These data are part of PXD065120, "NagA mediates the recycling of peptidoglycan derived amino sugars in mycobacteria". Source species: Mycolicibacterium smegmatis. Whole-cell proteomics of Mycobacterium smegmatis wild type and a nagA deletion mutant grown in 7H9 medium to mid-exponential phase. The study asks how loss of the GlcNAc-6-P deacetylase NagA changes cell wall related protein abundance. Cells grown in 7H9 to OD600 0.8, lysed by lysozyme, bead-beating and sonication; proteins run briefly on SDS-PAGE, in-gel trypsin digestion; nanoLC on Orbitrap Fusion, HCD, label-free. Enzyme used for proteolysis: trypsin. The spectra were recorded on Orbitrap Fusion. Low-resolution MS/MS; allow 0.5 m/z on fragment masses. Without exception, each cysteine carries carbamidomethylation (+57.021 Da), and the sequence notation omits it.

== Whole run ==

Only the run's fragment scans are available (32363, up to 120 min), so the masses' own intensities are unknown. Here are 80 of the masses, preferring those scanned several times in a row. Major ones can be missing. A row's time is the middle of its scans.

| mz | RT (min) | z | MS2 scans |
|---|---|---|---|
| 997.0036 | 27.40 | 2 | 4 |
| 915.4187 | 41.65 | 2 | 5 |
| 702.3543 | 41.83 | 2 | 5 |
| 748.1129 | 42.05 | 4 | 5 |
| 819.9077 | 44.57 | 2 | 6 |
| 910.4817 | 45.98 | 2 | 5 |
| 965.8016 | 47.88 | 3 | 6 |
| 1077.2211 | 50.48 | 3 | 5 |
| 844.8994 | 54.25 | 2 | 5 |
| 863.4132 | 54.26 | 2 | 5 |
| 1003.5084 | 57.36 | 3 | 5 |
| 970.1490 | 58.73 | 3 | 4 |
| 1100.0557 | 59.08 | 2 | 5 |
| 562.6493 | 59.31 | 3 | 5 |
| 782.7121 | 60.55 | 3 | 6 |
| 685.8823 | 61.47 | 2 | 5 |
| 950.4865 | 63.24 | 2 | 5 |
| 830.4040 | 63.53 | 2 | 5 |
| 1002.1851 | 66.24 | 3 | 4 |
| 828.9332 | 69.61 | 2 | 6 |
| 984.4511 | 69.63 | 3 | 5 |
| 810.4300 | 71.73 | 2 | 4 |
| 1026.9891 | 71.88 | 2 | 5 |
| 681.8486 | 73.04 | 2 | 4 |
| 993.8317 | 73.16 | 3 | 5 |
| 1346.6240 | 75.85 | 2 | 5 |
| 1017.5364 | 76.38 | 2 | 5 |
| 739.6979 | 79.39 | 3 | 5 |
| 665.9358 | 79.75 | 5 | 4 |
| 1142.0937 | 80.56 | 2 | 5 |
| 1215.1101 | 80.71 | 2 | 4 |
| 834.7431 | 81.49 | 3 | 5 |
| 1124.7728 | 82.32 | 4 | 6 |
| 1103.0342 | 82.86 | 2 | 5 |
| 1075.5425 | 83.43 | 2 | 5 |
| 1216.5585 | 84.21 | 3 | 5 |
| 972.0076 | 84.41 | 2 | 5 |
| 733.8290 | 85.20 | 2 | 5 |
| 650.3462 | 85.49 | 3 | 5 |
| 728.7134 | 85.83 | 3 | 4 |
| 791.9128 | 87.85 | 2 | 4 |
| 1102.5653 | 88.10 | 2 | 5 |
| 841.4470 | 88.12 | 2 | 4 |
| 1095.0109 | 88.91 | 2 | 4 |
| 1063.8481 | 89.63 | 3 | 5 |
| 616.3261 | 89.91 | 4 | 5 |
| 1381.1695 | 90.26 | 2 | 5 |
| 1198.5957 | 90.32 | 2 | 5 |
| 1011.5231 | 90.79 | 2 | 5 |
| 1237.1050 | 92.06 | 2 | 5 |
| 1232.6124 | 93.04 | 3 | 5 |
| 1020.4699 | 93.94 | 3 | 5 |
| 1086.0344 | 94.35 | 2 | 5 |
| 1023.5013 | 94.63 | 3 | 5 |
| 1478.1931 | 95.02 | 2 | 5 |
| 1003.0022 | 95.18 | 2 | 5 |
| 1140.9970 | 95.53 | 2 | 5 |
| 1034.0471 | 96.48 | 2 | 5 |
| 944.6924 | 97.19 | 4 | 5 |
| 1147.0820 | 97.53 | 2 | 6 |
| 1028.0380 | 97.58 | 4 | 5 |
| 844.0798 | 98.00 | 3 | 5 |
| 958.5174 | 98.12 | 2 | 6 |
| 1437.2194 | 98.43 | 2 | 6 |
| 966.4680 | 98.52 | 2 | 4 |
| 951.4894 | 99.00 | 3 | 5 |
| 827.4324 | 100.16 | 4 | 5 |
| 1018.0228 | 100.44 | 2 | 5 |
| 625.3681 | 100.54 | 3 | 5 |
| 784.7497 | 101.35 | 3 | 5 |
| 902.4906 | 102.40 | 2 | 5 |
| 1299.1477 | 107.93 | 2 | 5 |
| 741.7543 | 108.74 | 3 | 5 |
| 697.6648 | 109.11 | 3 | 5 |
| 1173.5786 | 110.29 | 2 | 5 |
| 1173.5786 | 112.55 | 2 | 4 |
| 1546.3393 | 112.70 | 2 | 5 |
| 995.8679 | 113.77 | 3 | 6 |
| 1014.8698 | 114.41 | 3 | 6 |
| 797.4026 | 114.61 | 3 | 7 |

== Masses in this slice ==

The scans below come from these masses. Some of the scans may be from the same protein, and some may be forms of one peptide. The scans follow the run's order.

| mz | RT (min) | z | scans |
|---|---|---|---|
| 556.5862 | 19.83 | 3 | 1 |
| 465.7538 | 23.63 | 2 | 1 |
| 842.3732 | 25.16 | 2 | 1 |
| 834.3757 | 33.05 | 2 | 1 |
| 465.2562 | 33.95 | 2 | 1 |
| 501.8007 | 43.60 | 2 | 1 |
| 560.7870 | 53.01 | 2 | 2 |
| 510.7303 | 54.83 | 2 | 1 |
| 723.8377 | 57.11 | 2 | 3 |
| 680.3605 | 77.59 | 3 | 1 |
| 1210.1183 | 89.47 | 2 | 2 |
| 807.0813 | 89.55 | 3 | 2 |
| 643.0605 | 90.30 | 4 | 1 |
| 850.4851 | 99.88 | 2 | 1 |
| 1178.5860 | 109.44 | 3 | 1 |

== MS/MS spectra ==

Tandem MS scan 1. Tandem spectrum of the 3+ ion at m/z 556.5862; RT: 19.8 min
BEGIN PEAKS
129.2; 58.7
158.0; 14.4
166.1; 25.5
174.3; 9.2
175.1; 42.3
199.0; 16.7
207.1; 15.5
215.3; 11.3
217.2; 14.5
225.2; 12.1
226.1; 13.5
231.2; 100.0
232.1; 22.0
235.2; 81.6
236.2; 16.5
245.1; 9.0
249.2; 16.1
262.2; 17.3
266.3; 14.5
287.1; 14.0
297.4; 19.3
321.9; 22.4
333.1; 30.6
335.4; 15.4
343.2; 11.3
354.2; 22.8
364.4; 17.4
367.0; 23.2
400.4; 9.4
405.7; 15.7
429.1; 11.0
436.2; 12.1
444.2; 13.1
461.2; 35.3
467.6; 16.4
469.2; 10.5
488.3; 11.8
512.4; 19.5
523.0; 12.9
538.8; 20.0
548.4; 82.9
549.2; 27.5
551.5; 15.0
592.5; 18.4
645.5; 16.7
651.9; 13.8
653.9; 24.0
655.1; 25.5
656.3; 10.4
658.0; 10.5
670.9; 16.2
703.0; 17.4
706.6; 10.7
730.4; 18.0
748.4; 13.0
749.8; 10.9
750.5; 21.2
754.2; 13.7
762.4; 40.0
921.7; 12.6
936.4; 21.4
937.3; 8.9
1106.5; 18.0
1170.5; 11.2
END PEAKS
Ranking:
1. WANNSMTTNGETVSR	90%
Source protein: CalR5 (MSMEI_4353, I7FQ28)
Assigned peaks:
175.1 → y1 +R
262.2 → y2 +S
762.4 → y7
548.4 → y10^2 +MTT
158.0 → y1-NH3
245.1 → y2-NH3
343.2 → y3-H2O
444.2 → y4-H2O
354.2 → b3-H2O
469.2 → b4-NH3
645.5 → b12-H2O^2

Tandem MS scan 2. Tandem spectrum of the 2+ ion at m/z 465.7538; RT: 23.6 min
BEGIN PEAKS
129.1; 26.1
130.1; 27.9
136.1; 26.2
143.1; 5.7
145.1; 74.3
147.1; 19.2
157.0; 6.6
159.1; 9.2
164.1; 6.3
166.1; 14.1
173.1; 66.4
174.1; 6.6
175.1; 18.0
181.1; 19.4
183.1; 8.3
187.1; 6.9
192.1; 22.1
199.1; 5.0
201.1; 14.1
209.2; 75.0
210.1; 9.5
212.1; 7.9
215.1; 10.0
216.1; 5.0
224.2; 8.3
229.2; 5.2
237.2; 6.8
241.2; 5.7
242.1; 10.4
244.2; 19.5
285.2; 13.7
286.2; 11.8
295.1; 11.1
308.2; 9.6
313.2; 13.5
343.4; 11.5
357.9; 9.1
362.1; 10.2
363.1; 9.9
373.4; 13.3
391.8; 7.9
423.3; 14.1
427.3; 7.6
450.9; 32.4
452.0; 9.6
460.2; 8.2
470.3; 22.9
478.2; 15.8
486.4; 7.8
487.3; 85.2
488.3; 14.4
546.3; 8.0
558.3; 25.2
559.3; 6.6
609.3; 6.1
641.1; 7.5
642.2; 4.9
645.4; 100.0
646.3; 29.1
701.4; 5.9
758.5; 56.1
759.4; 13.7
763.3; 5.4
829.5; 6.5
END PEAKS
Ranking:
1. TALSAPGGTR	99%
Source protein: CalR5 (MSMEI_4353, I7FQ28)
Assigned peaks:
175.1 → y1 +R
487.3 → y5
244.2 → y5^2
558.3 → y6 +A
645.4 → y7 +S
758.5 → y8 +L
829.5 → y9 +A
173.1 → b2 +TA
286.2 → b3 +L
373.4 → b4 +S
157.0 → y1-H2O
470.3 → y5-NH3
145.1 → a2
488.3 → y5 M+1
559.3 → y6 M+1
646.3 → y7 M+1
759.4 → y8 M+1

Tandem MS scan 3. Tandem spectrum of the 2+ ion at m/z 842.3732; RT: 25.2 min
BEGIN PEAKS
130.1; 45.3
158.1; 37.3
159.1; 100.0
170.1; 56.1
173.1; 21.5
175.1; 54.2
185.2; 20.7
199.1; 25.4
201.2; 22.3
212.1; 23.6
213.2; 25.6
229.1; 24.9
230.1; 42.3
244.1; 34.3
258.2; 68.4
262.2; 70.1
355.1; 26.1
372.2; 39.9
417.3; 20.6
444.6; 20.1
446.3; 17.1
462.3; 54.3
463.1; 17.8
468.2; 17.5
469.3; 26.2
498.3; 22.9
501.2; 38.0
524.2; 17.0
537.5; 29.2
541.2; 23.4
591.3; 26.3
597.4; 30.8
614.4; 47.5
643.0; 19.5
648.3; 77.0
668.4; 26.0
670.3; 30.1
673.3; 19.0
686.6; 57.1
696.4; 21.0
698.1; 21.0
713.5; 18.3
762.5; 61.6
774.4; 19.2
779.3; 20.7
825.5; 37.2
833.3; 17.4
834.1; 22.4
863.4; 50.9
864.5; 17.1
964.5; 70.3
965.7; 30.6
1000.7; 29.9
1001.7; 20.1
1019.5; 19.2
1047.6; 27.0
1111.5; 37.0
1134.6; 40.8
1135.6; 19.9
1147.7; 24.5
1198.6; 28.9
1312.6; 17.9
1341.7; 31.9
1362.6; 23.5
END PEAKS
Relative to scan 1, the neutral mass is about 16.00 Da heavier. Recurring here: scan 1's y1, y2 and y7.
Ranking:
1. WANNSM(+15.99)TTNGETVSR	99%
Source protein: CalR5 (MSMEI_4353, I7FQ28)
Assigned peaks:
175.1 → y1 +R
262.2 → y2 +S
462.3 → y4 +TV
591.3 → y5 +E
648.3 → y6 +G
762.5 → y7 +N
863.4 → y8 +T
964.5 → y9 +T
1111.5 → y10 +M(+15.99)
1198.6 → y11 +S
1312.6 → y12 +N
258.2 → b2 +WA
372.2 → b3 +N
158.1 → y1-NH3
355.1 → b3-NH3
468.2 → b4-H2O
469.3 → b4-NH3
230.1 → a2
833.3 → precursor-H2O^2
463.1 → y4 M+1
864.5 → y8 M+1
965.7 → y9 M+1

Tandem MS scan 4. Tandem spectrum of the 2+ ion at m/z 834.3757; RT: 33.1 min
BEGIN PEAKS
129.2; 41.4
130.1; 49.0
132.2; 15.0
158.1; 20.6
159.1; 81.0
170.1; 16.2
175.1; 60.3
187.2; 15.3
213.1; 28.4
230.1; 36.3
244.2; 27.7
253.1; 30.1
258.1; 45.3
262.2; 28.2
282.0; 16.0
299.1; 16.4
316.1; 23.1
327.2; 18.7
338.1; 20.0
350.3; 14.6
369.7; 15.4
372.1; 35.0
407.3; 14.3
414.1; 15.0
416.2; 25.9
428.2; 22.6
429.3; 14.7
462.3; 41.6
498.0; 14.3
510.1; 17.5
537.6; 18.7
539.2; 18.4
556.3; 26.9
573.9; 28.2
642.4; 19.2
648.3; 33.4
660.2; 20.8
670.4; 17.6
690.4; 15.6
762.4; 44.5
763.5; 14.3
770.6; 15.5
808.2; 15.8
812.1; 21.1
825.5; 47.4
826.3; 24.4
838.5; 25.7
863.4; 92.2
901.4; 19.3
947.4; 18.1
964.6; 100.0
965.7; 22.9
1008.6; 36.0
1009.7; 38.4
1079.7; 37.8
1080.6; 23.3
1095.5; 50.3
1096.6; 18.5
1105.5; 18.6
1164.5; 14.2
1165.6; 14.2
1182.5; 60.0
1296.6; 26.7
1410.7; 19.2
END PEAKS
The same neutral mass as scan 1, at another charge, but 13 min later. Shared peaks include that scan's y1, y2 and y7.
Ranking:
1. WANNSMTTNGETVSR	99%
Source protein: CalR5 (MSMEI_4353, I7FQ28)
Assigned peaks:
175.1 → y1 +R
262.2 → y2 +S
462.3 → y4 +TV
648.3 → y6 +GE
762.4 → y7 +N
863.4 → y8 +T
964.6 → y9 +T
1095.5 → y10 +M
1182.5 → y11 +S
1296.6 → y12 +N
1410.7 → y13 +N
258.1 → b2 +WA
372.1 → b3 +N
158.1 → y1-NH3
244.2 → y2-H2O
947.4 → y9-NH3
1164.5 → y11-H2O
556.3 → b5-NH3
230.1 → a2
825.5 → precursor-H2O^2
763.5 → y7 M+1
965.7 → y9 M+1
1096.6 → y10 M+1

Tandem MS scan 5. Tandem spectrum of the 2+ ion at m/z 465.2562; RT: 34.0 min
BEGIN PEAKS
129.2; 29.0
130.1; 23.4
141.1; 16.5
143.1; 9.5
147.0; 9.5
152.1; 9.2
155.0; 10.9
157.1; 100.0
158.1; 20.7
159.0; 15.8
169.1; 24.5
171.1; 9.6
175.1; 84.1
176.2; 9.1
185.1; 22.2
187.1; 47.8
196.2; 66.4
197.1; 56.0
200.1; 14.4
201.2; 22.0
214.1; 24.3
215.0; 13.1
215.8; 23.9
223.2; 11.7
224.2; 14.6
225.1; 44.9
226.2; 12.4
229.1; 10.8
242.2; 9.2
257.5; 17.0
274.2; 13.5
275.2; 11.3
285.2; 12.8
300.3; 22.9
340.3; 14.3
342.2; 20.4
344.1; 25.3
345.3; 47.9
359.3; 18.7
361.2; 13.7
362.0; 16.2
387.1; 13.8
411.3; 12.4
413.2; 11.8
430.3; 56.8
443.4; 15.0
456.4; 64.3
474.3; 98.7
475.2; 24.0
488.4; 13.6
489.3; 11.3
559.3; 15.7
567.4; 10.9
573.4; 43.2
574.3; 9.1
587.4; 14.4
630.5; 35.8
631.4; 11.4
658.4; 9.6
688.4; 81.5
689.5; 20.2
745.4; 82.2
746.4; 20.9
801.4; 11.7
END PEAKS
Ranking:
1. QLDVEAVR	99%
Source protein: Dihydrofolate synthase/folylpolyglutamate synthase (MSMEI_4512, I7GCL2)
Assigned peaks:
175.1 → y1 +R
274.2 → y2 +V
345.3 → y3 +A
474.3 → y4 +E
573.4 → y5 +V
688.4 → y6 +D
801.4 → y7 +L
242.2 → b2 +QL
157.1 → y1-H2O
224.2 → b2-H2O
225.1 → b2-NH3
567.4 → b5-H2O
214.1 → a2
456.4 → precursor-H2O^2
475.2 → y4 M+1
574.3 → y5 M+1
689.5 → y6 M+1

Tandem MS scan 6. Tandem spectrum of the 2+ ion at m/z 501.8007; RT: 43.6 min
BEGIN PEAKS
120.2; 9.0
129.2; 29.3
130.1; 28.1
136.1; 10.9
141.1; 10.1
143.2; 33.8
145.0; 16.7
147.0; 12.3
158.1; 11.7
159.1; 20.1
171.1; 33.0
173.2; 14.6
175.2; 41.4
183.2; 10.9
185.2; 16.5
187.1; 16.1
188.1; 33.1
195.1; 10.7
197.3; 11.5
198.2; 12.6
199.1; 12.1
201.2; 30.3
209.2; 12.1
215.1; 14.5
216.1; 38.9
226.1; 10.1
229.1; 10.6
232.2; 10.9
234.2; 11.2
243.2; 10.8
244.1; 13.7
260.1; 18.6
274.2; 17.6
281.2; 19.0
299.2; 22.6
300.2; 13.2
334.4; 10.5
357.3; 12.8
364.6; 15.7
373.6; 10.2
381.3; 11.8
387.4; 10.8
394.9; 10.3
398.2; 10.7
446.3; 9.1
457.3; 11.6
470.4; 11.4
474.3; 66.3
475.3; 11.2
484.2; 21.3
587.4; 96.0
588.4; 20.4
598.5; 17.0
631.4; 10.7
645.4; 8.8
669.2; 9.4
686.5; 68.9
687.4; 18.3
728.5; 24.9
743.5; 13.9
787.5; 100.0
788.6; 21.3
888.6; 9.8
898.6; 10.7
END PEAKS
Ranking:
1. NTTVISIVR	99%
Source protein: CalR5 (MSMEI_4353, I7FQ28)
Assigned peaks:
175.2 → y1 +R
274.2 → y2 +V
474.3 → y4 +SI
587.4 → y5 +I
686.5 → y6 +V
787.5 → y7 +T
888.6 → y8 +T
216.1 → b2 +NT
457.3 → y4-NH3
198.2 → b2-H2O
299.2 → b3-H2O
398.2 → b4-H2O
188.1 → a2
475.3 → y4 M+1
588.4 → y5 M+1
687.4 → y6 M+1
788.6 → y7 M+1

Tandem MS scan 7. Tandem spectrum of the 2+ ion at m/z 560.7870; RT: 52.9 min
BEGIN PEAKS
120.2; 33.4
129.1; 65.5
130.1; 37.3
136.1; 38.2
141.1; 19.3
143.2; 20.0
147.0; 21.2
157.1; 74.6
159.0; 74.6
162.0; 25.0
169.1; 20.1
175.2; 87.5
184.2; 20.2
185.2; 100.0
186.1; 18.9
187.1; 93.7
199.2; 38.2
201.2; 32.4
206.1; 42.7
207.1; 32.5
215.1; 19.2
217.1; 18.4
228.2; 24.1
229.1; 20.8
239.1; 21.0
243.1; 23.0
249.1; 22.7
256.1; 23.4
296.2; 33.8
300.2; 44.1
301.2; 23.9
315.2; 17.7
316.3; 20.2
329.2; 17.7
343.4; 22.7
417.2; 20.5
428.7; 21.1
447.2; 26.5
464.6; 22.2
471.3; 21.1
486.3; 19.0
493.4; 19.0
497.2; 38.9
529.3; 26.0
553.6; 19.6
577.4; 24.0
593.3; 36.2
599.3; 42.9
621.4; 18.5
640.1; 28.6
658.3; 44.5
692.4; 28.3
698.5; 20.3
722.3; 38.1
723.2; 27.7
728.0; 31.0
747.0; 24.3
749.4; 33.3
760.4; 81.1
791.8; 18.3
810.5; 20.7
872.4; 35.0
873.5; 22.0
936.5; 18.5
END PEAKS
Ranking:
1. ALDVESLAM(+15.99)R	99%
Source protein: Dihydrofolate synthase/folylpolyglutamate synthase (MSMEI_4512, I7GCL2)
Assigned peaks:
175.2 → y1 +R
593.3 → y5
722.3 → y6 +E
936.5 → y8 +DV
185.2 → b2 +AL
300.2 → b3 +D
157.1 → a2

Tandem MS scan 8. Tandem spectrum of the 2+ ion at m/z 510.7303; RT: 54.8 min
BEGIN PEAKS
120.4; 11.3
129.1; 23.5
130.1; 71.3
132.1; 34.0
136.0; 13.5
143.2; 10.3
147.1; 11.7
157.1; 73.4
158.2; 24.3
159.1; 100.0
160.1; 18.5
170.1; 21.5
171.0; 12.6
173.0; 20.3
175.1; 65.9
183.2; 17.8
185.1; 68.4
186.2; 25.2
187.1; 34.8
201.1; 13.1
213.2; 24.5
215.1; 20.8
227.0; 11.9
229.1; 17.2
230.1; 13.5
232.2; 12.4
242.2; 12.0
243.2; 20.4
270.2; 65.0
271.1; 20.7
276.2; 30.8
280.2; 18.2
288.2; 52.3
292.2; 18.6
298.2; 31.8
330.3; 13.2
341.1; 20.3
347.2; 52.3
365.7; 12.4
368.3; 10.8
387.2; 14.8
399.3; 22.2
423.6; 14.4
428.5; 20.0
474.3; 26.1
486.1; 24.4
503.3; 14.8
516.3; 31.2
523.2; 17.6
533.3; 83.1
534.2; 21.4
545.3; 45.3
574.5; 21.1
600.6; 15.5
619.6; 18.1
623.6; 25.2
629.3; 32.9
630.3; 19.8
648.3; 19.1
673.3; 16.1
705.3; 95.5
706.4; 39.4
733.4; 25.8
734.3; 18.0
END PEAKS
Ranking:
1. EWGDWATR	99%
Source protein: CalR5 (MSMEI_4353, I7FQ28)
Assigned peaks:
175.1 → y1 +R
276.2 → y2 +T
347.2 → y3 +A
533.3 → y4 +W
648.3 → y5 +D
705.3 → y6 +G
157.1 → y1-H2O
298.2 → b2-H2O
288.2 → a2
159.1 → Imm-W
534.2 → y4 M+1
706.4 → y6 M+1

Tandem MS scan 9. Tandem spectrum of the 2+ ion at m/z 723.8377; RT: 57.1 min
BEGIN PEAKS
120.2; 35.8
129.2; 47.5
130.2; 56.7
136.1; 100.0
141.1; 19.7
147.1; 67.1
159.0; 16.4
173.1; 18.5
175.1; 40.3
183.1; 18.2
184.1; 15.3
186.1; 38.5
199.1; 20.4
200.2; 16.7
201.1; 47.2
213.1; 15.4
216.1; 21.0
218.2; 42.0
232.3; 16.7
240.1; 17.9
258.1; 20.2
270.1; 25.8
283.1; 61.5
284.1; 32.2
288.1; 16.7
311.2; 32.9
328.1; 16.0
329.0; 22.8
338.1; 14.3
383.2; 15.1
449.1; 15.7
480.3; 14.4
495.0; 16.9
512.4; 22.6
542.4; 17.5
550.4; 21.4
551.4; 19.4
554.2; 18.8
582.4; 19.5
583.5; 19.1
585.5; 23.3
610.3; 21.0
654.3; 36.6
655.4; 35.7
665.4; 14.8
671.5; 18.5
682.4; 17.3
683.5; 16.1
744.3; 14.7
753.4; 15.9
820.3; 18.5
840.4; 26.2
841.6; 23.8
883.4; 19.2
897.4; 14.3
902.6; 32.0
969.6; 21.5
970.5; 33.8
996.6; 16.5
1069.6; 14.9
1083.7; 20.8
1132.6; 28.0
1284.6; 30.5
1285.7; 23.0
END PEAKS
Ranking:
1. IPDFHMSSVSQAQ	90%
Source protein: CalR5 (MSMEI_4353, I7FQ28)
Assigned peaks:
147.1 → y1 +Q
218.2 → y2 +A
610.3 → b5
129.2 → y1-H2O
328.1 → y3-H2O
820.3 → y8-NH3
897.4 → b8-H2O
996.6 → b9-H2O
183.1 → a2
582.4 → a5
120.2 → Imm-F

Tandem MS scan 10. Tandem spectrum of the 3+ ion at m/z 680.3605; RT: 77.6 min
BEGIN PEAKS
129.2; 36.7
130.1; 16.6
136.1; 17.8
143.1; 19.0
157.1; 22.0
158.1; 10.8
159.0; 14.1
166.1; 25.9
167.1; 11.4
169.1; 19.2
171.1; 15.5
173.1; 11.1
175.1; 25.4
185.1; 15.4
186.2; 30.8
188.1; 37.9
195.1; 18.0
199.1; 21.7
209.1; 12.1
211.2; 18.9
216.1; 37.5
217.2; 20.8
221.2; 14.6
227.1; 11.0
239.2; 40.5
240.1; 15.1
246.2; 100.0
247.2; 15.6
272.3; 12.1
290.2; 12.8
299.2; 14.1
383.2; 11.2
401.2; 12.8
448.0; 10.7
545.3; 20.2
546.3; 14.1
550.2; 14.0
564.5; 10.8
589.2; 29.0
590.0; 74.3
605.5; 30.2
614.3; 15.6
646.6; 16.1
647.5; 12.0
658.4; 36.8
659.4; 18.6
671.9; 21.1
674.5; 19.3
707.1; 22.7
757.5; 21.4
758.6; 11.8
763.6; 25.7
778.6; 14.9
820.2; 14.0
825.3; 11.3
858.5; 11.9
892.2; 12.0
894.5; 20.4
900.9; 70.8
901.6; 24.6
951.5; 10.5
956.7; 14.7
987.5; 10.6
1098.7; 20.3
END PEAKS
Ranking:
1. NTGQILADQGFHVIALDAR	99%
Source protein: Hydrolase, alpha/beta fold family protein (MSMEG_5209, A0R2R7)
Assigned peaks:
175.1 → y1 +R
246.2 → y2 +A
545.3 → y5 +ALD
658.4 → y6 +I
757.5 → y7 +V
894.5 → y8 +H
1098.7 → y10 +GF
614.3 → y11^2 +Q
707.1 → y13^2 +AD
763.6 → y14^2 +L
820.2 → y15^2 +I
590.0 → y16^3 +Q
216.1 → b2 +NT
401.2 → b4 +GQ
157.1 → y1-H2O
199.1 → b2-NH3
383.2 → b4-H2O
564.5 → b11-H2O^2
188.1 → a2
448.0 → y8^2 or y12^3
674.5 → precursor-H2O^3
659.4 → y6 M+1
758.6 → y7 M+1

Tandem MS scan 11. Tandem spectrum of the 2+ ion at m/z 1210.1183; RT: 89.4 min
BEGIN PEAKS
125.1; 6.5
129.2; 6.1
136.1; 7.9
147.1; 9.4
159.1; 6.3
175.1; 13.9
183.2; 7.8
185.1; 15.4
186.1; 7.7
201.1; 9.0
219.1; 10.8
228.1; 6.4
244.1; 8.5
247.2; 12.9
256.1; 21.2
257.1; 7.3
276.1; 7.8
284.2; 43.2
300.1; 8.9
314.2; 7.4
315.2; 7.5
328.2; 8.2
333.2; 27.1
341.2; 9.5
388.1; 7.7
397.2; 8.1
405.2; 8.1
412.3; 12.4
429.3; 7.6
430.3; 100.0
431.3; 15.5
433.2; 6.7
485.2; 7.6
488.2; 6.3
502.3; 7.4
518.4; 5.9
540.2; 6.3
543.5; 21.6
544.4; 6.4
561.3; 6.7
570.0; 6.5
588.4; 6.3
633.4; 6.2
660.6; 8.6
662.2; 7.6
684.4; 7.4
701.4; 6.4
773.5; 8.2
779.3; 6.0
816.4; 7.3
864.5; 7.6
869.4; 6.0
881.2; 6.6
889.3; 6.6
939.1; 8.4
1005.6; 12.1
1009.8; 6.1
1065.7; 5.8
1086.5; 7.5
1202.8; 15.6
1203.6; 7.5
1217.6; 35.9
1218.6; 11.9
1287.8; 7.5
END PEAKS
Ranking:
1. VFESDTVARPDPSTFQVLPWK	90%
Source protein: Glutamine synthetase (glnA, A0R083)
Assigned peaks:
147.1 → y1 +K
333.2 → y2 +W
430.3 → y3 +P
543.5 → y4 +L
1202.8 → y10
247.2 → b2 +VF
1005.6 → b9
1217.6 → b11 +PD
939.1 → b17^2
129.2 → y1-H2O
315.2 → y2-H2O
412.3 → y3-H2O
561.3 → b5-NH3
219.1 → a2
159.1 → Imm-W
431.3 → y3 M+1
544.4 → y4 M+1
1203.6 → y10 M+1
1218.6 → b11 M+1

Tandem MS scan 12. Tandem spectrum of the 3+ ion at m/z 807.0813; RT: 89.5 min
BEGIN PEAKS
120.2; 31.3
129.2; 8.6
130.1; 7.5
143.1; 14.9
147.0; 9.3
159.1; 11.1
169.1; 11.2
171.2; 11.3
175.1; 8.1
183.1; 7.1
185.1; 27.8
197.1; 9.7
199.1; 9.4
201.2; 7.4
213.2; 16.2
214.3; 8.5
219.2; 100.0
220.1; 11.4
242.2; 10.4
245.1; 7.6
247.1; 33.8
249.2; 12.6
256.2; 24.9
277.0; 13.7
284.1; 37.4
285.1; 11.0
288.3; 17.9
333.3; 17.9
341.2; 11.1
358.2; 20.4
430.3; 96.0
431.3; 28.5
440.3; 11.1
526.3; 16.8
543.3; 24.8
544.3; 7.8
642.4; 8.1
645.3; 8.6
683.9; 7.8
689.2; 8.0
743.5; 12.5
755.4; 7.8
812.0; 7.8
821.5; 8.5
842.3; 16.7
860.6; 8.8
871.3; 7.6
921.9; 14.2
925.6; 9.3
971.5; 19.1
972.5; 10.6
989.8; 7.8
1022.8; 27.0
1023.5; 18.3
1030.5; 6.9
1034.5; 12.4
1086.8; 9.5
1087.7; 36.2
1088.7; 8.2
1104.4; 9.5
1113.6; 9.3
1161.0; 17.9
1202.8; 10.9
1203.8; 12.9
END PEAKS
The same neutral mass as scan 11, in a different charge state and at about the same time. Recurring here: that scan's b2, y1, y2, y3, y4 and y10.
Ranking:
1. VFESDTVARPDPSTFQVLPWK	99%
Source protein: Glutamine synthetase (glnA, A0R083)
Assigned peaks:
147.0 → y1 +K
333.3 → y2 +W
430.3 → y3 +P
543.3 → y4 +L
642.4 → y5 +V
1202.8 → y10
871.3 → y15^2
921.9 → y16^2 +T
1022.8 → y18^2 +SD
1161.0 → y20^2 +FE
247.1 → b2 +VF
129.2 → y1-H2O
526.3 → y4-NH3
358.2 → b3-H2O
219.2 → a2
821.5 → y14^2 or a8
120.2 → Imm-F
159.1 → Imm-W
431.3 → y3 M+1
544.3 → y4 M+1

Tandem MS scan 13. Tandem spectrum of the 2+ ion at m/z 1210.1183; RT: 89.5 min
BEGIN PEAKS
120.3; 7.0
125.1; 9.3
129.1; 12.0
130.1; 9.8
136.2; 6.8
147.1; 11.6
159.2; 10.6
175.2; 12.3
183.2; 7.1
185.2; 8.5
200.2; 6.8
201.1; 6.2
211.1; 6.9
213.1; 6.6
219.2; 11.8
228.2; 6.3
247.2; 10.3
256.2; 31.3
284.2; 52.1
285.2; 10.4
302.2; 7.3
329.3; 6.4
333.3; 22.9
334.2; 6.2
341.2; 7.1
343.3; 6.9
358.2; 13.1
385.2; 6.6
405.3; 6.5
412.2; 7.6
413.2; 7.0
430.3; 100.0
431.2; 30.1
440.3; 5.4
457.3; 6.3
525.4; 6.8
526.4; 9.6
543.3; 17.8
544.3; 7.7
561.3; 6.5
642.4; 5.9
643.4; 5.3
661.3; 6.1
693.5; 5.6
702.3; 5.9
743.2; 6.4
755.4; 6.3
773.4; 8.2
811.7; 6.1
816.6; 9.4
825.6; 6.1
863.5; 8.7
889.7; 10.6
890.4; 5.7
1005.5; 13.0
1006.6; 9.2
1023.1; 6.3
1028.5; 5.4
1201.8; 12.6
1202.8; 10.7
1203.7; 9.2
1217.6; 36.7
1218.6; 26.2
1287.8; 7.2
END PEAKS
The same precursor as scan 11 and at about the same time. Recurring here: scan 11's b2, b9, b11, y1, y2, y3 and y4.
Ranking:
1. VFESDTVARPDPSTFQVLPWK	90%
Source protein: Glutamine synthetase (glnA, A0R083)
Assigned peaks:
147.1 → y1 +K
333.3 → y2 +W
430.3 → y3 +P
543.3 → y4 +L
642.4 → y5 +V
247.2 → b2 +VF
1005.5 → b9
1217.6 → b11 +PD
889.7 → b16^2
129.1 → y1-H2O
412.2 → y3-H2O
525.4 → y4-H2O
526.4 → y4-NH3
358.2 → b3-H2O
661.3 → b6-H2O
219.2 → a2
159.2 → Imm-W
431.2 → y3 M+1
544.3 → y4 M+1
1006.6 → b9 M+1
1218.6 → b11 M+1

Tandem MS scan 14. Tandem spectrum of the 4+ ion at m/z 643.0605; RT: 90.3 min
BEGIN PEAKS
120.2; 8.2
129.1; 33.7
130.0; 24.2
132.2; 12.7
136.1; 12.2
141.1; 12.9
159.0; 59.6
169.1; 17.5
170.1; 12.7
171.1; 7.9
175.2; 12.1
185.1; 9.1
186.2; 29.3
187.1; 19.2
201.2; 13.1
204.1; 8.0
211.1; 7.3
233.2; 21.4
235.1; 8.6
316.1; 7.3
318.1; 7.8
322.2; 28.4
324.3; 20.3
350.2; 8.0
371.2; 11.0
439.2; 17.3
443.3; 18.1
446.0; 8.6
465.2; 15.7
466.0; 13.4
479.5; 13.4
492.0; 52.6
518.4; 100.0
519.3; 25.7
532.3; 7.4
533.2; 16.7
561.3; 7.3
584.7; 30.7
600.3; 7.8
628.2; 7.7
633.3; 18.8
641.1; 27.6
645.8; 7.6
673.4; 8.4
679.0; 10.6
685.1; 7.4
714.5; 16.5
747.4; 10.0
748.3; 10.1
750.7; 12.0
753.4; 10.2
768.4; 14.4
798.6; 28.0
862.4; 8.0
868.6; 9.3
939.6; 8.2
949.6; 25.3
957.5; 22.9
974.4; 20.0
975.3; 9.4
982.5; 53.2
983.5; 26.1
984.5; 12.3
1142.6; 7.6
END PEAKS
Ranking:
1. WYWHWDPAFLGKPHDDPFVR	99%
Source protein: Hydrolase, alpha/beta fold family protein (MSMEG_5209, A0R2R7)
Assigned peaks:
175.2 → y1 +R
211.1 → y3^2 +FV
518.4 → y4 +P
633.3 → y5 +D
748.3 → y6 +D
443.3 → y7^2 +H
982.5 → y8 +P
492.0 → y8^2
584.7 → y10^2 +GK
641.1 → y11^2 +L
714.5 → y12^2 +F
798.6 → y14^2 +PA
350.2 → b2 +WY
673.4 → b4 +WH
974.4 → b6 +WD
1142.6 → b8 +PA
322.2 → a2
120.2 → Imm-F
136.1 → Imm-Y
159.0 → Imm-W
519.3 → y4 M+1
975.3 → b6 M+1
983.5 → y8 M+1

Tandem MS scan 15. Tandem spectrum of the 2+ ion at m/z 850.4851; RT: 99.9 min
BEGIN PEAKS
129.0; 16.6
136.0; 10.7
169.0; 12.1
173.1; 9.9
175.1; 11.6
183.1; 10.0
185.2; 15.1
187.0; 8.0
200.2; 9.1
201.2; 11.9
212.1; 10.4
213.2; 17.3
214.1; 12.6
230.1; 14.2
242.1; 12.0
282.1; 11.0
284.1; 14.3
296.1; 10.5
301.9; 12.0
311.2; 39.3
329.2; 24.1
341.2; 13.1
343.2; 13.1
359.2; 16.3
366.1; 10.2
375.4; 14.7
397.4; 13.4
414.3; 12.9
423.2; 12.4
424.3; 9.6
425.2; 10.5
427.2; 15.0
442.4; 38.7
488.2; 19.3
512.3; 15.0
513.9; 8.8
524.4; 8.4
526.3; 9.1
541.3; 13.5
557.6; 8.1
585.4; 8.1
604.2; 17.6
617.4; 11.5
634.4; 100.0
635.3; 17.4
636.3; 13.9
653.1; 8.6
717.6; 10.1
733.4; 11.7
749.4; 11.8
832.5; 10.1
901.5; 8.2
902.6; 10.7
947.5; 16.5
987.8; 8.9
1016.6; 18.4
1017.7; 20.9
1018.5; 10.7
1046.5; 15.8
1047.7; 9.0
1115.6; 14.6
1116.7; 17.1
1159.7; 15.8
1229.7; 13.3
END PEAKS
Ranking:
1. VTQLVLVDVVPNFEK	99%
Source protein: Hydrolase, alpha/beta fold family protein (MSMEG_5209, A0R2R7)
Assigned peaks:
423.2 → y3 +FEK
634.4 → y5 +PN
733.4 → y6 +V
832.5 → y7 +V
947.5 → y8 +D
1046.5 → y9 +V
1159.7 → y10 +L
201.2 → b2 +VT
329.2 → b3 +Q
442.4 → b4 +L
541.3 → b5 +V
129.0 → y1-H2O
183.1 → b2-H2O
311.2 → b3-H2O
425.2 → b4-NH3
524.4 → b5-NH3
173.1 → a2
414.3 → a4
635.3 → y5 M+1
1047.7 → y9 M+1

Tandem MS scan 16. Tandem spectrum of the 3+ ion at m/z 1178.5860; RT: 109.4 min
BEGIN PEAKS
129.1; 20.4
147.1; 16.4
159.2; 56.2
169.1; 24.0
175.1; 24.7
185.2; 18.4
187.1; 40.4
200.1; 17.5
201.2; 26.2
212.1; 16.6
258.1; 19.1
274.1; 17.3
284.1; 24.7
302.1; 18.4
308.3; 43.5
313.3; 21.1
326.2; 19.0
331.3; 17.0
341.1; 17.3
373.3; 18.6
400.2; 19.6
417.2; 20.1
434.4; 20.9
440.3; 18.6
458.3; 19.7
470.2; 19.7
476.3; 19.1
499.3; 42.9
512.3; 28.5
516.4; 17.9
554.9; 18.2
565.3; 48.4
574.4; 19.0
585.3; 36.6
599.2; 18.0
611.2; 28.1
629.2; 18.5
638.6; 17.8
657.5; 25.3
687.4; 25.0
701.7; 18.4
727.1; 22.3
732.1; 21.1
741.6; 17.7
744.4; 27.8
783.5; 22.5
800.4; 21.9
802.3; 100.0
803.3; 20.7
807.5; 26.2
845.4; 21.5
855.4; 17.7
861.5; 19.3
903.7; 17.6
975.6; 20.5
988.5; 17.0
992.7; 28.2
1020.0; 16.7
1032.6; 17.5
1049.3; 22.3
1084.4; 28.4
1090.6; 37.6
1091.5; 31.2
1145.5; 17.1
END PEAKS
Ranking:
1. DAAPPLPADDTPADWDALVPGTGAQVFTGIAGDLAK	90%
Source protein: CalR5 (MSMEI_4353, I7FQ28)
Assigned peaks:
147.1 → y1 +K
331.3 → y3 +LA
574.4 → y6 +AGD
687.4 → y7 +I
744.4 → y8 +G
845.4 → y9 +T
802.3 → y17^2
187.1 → b2 +DA
258.1 → b3 +A
565.3 → b6 +PPL
129.1 → y1-H2O
200.1 → y2-H2O
992.7 → y10 or y21-NH3^2
159.2 → Imm-W

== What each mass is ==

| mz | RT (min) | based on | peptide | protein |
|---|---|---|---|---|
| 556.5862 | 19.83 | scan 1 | WANNSMTTNGETVSR | CalR5 (I7FQ28) |
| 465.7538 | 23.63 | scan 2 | TALSAPGGTR | CalR5 (I7FQ28) |
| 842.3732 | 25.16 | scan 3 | WANNSM(+15.99)TTNGETVSR | CalR5 (I7FQ28) |
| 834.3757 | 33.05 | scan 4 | WANNSMTTNGETVSR | CalR5 (I7FQ28) |
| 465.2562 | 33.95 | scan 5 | QLDVEAVR | Dihydrofolate synthase/folylpolyglutamate synthase (I7GCL2) |
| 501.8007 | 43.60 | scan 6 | NTTVISIVR | CalR5 (I7FQ28) |
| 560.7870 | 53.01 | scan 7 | ALDVESLAM(+15.99)R | Dihydrofolate synthase/folylpolyglutamate synthase (I7GCL2) |
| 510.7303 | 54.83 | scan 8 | EWGDWATR | CalR5 (I7FQ28) |
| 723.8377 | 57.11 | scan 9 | IPDFHMSSVSQAQ | CalR5 (I7FQ28) |
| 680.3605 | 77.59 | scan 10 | NTGQILADQGFHVIALDAR | Hydrolase, alpha/beta fold family protein (A0R2R7) |
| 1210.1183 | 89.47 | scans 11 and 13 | VFESDTVARPDPSTFQVLPWK | glnA |
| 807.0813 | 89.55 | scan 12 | VFESDTVARPDPSTFQVLPWK | glnA |
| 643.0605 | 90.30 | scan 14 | WYWHWDPAFLGKPHDDPFVR | Hydrolase, alpha/beta fold family protein (A0R2R7) |
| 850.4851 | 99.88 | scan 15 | VTQLVLVDVVPNFEK | Hydrolase, alpha/beta fold family protein (A0R2R7) |
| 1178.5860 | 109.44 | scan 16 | DAAPPLPADDTPADWDALVPGTGAQVFTGIAGDLAK | CalR5 (I7FQ28) |

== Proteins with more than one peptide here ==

- Scans 1, 2, 3, 4, 6, 8, 9 and 16: 6 peptides of CalR5 (MSMEI_4353, I7FQ28). These scans cover residues 35-58, 97-132, 250-259, 426-433 and 441-453 of its 453 residues.
- Scans 5 and 7: 2 peptides of Dihydrofolate synthase/folylpolyglutamate synthase (MSMEI_4512, I7GCL2). These scans cover residues 359-366 and 450-459 of its 522 residues.
- Scans 10, 14 and 15: 3 peptides of Hydrolase, alpha/beta fold family protein (MSMEG_5209, A0R2R7). These scans cover residues 54-72, 129-143 and 197-216 of its 287 residues.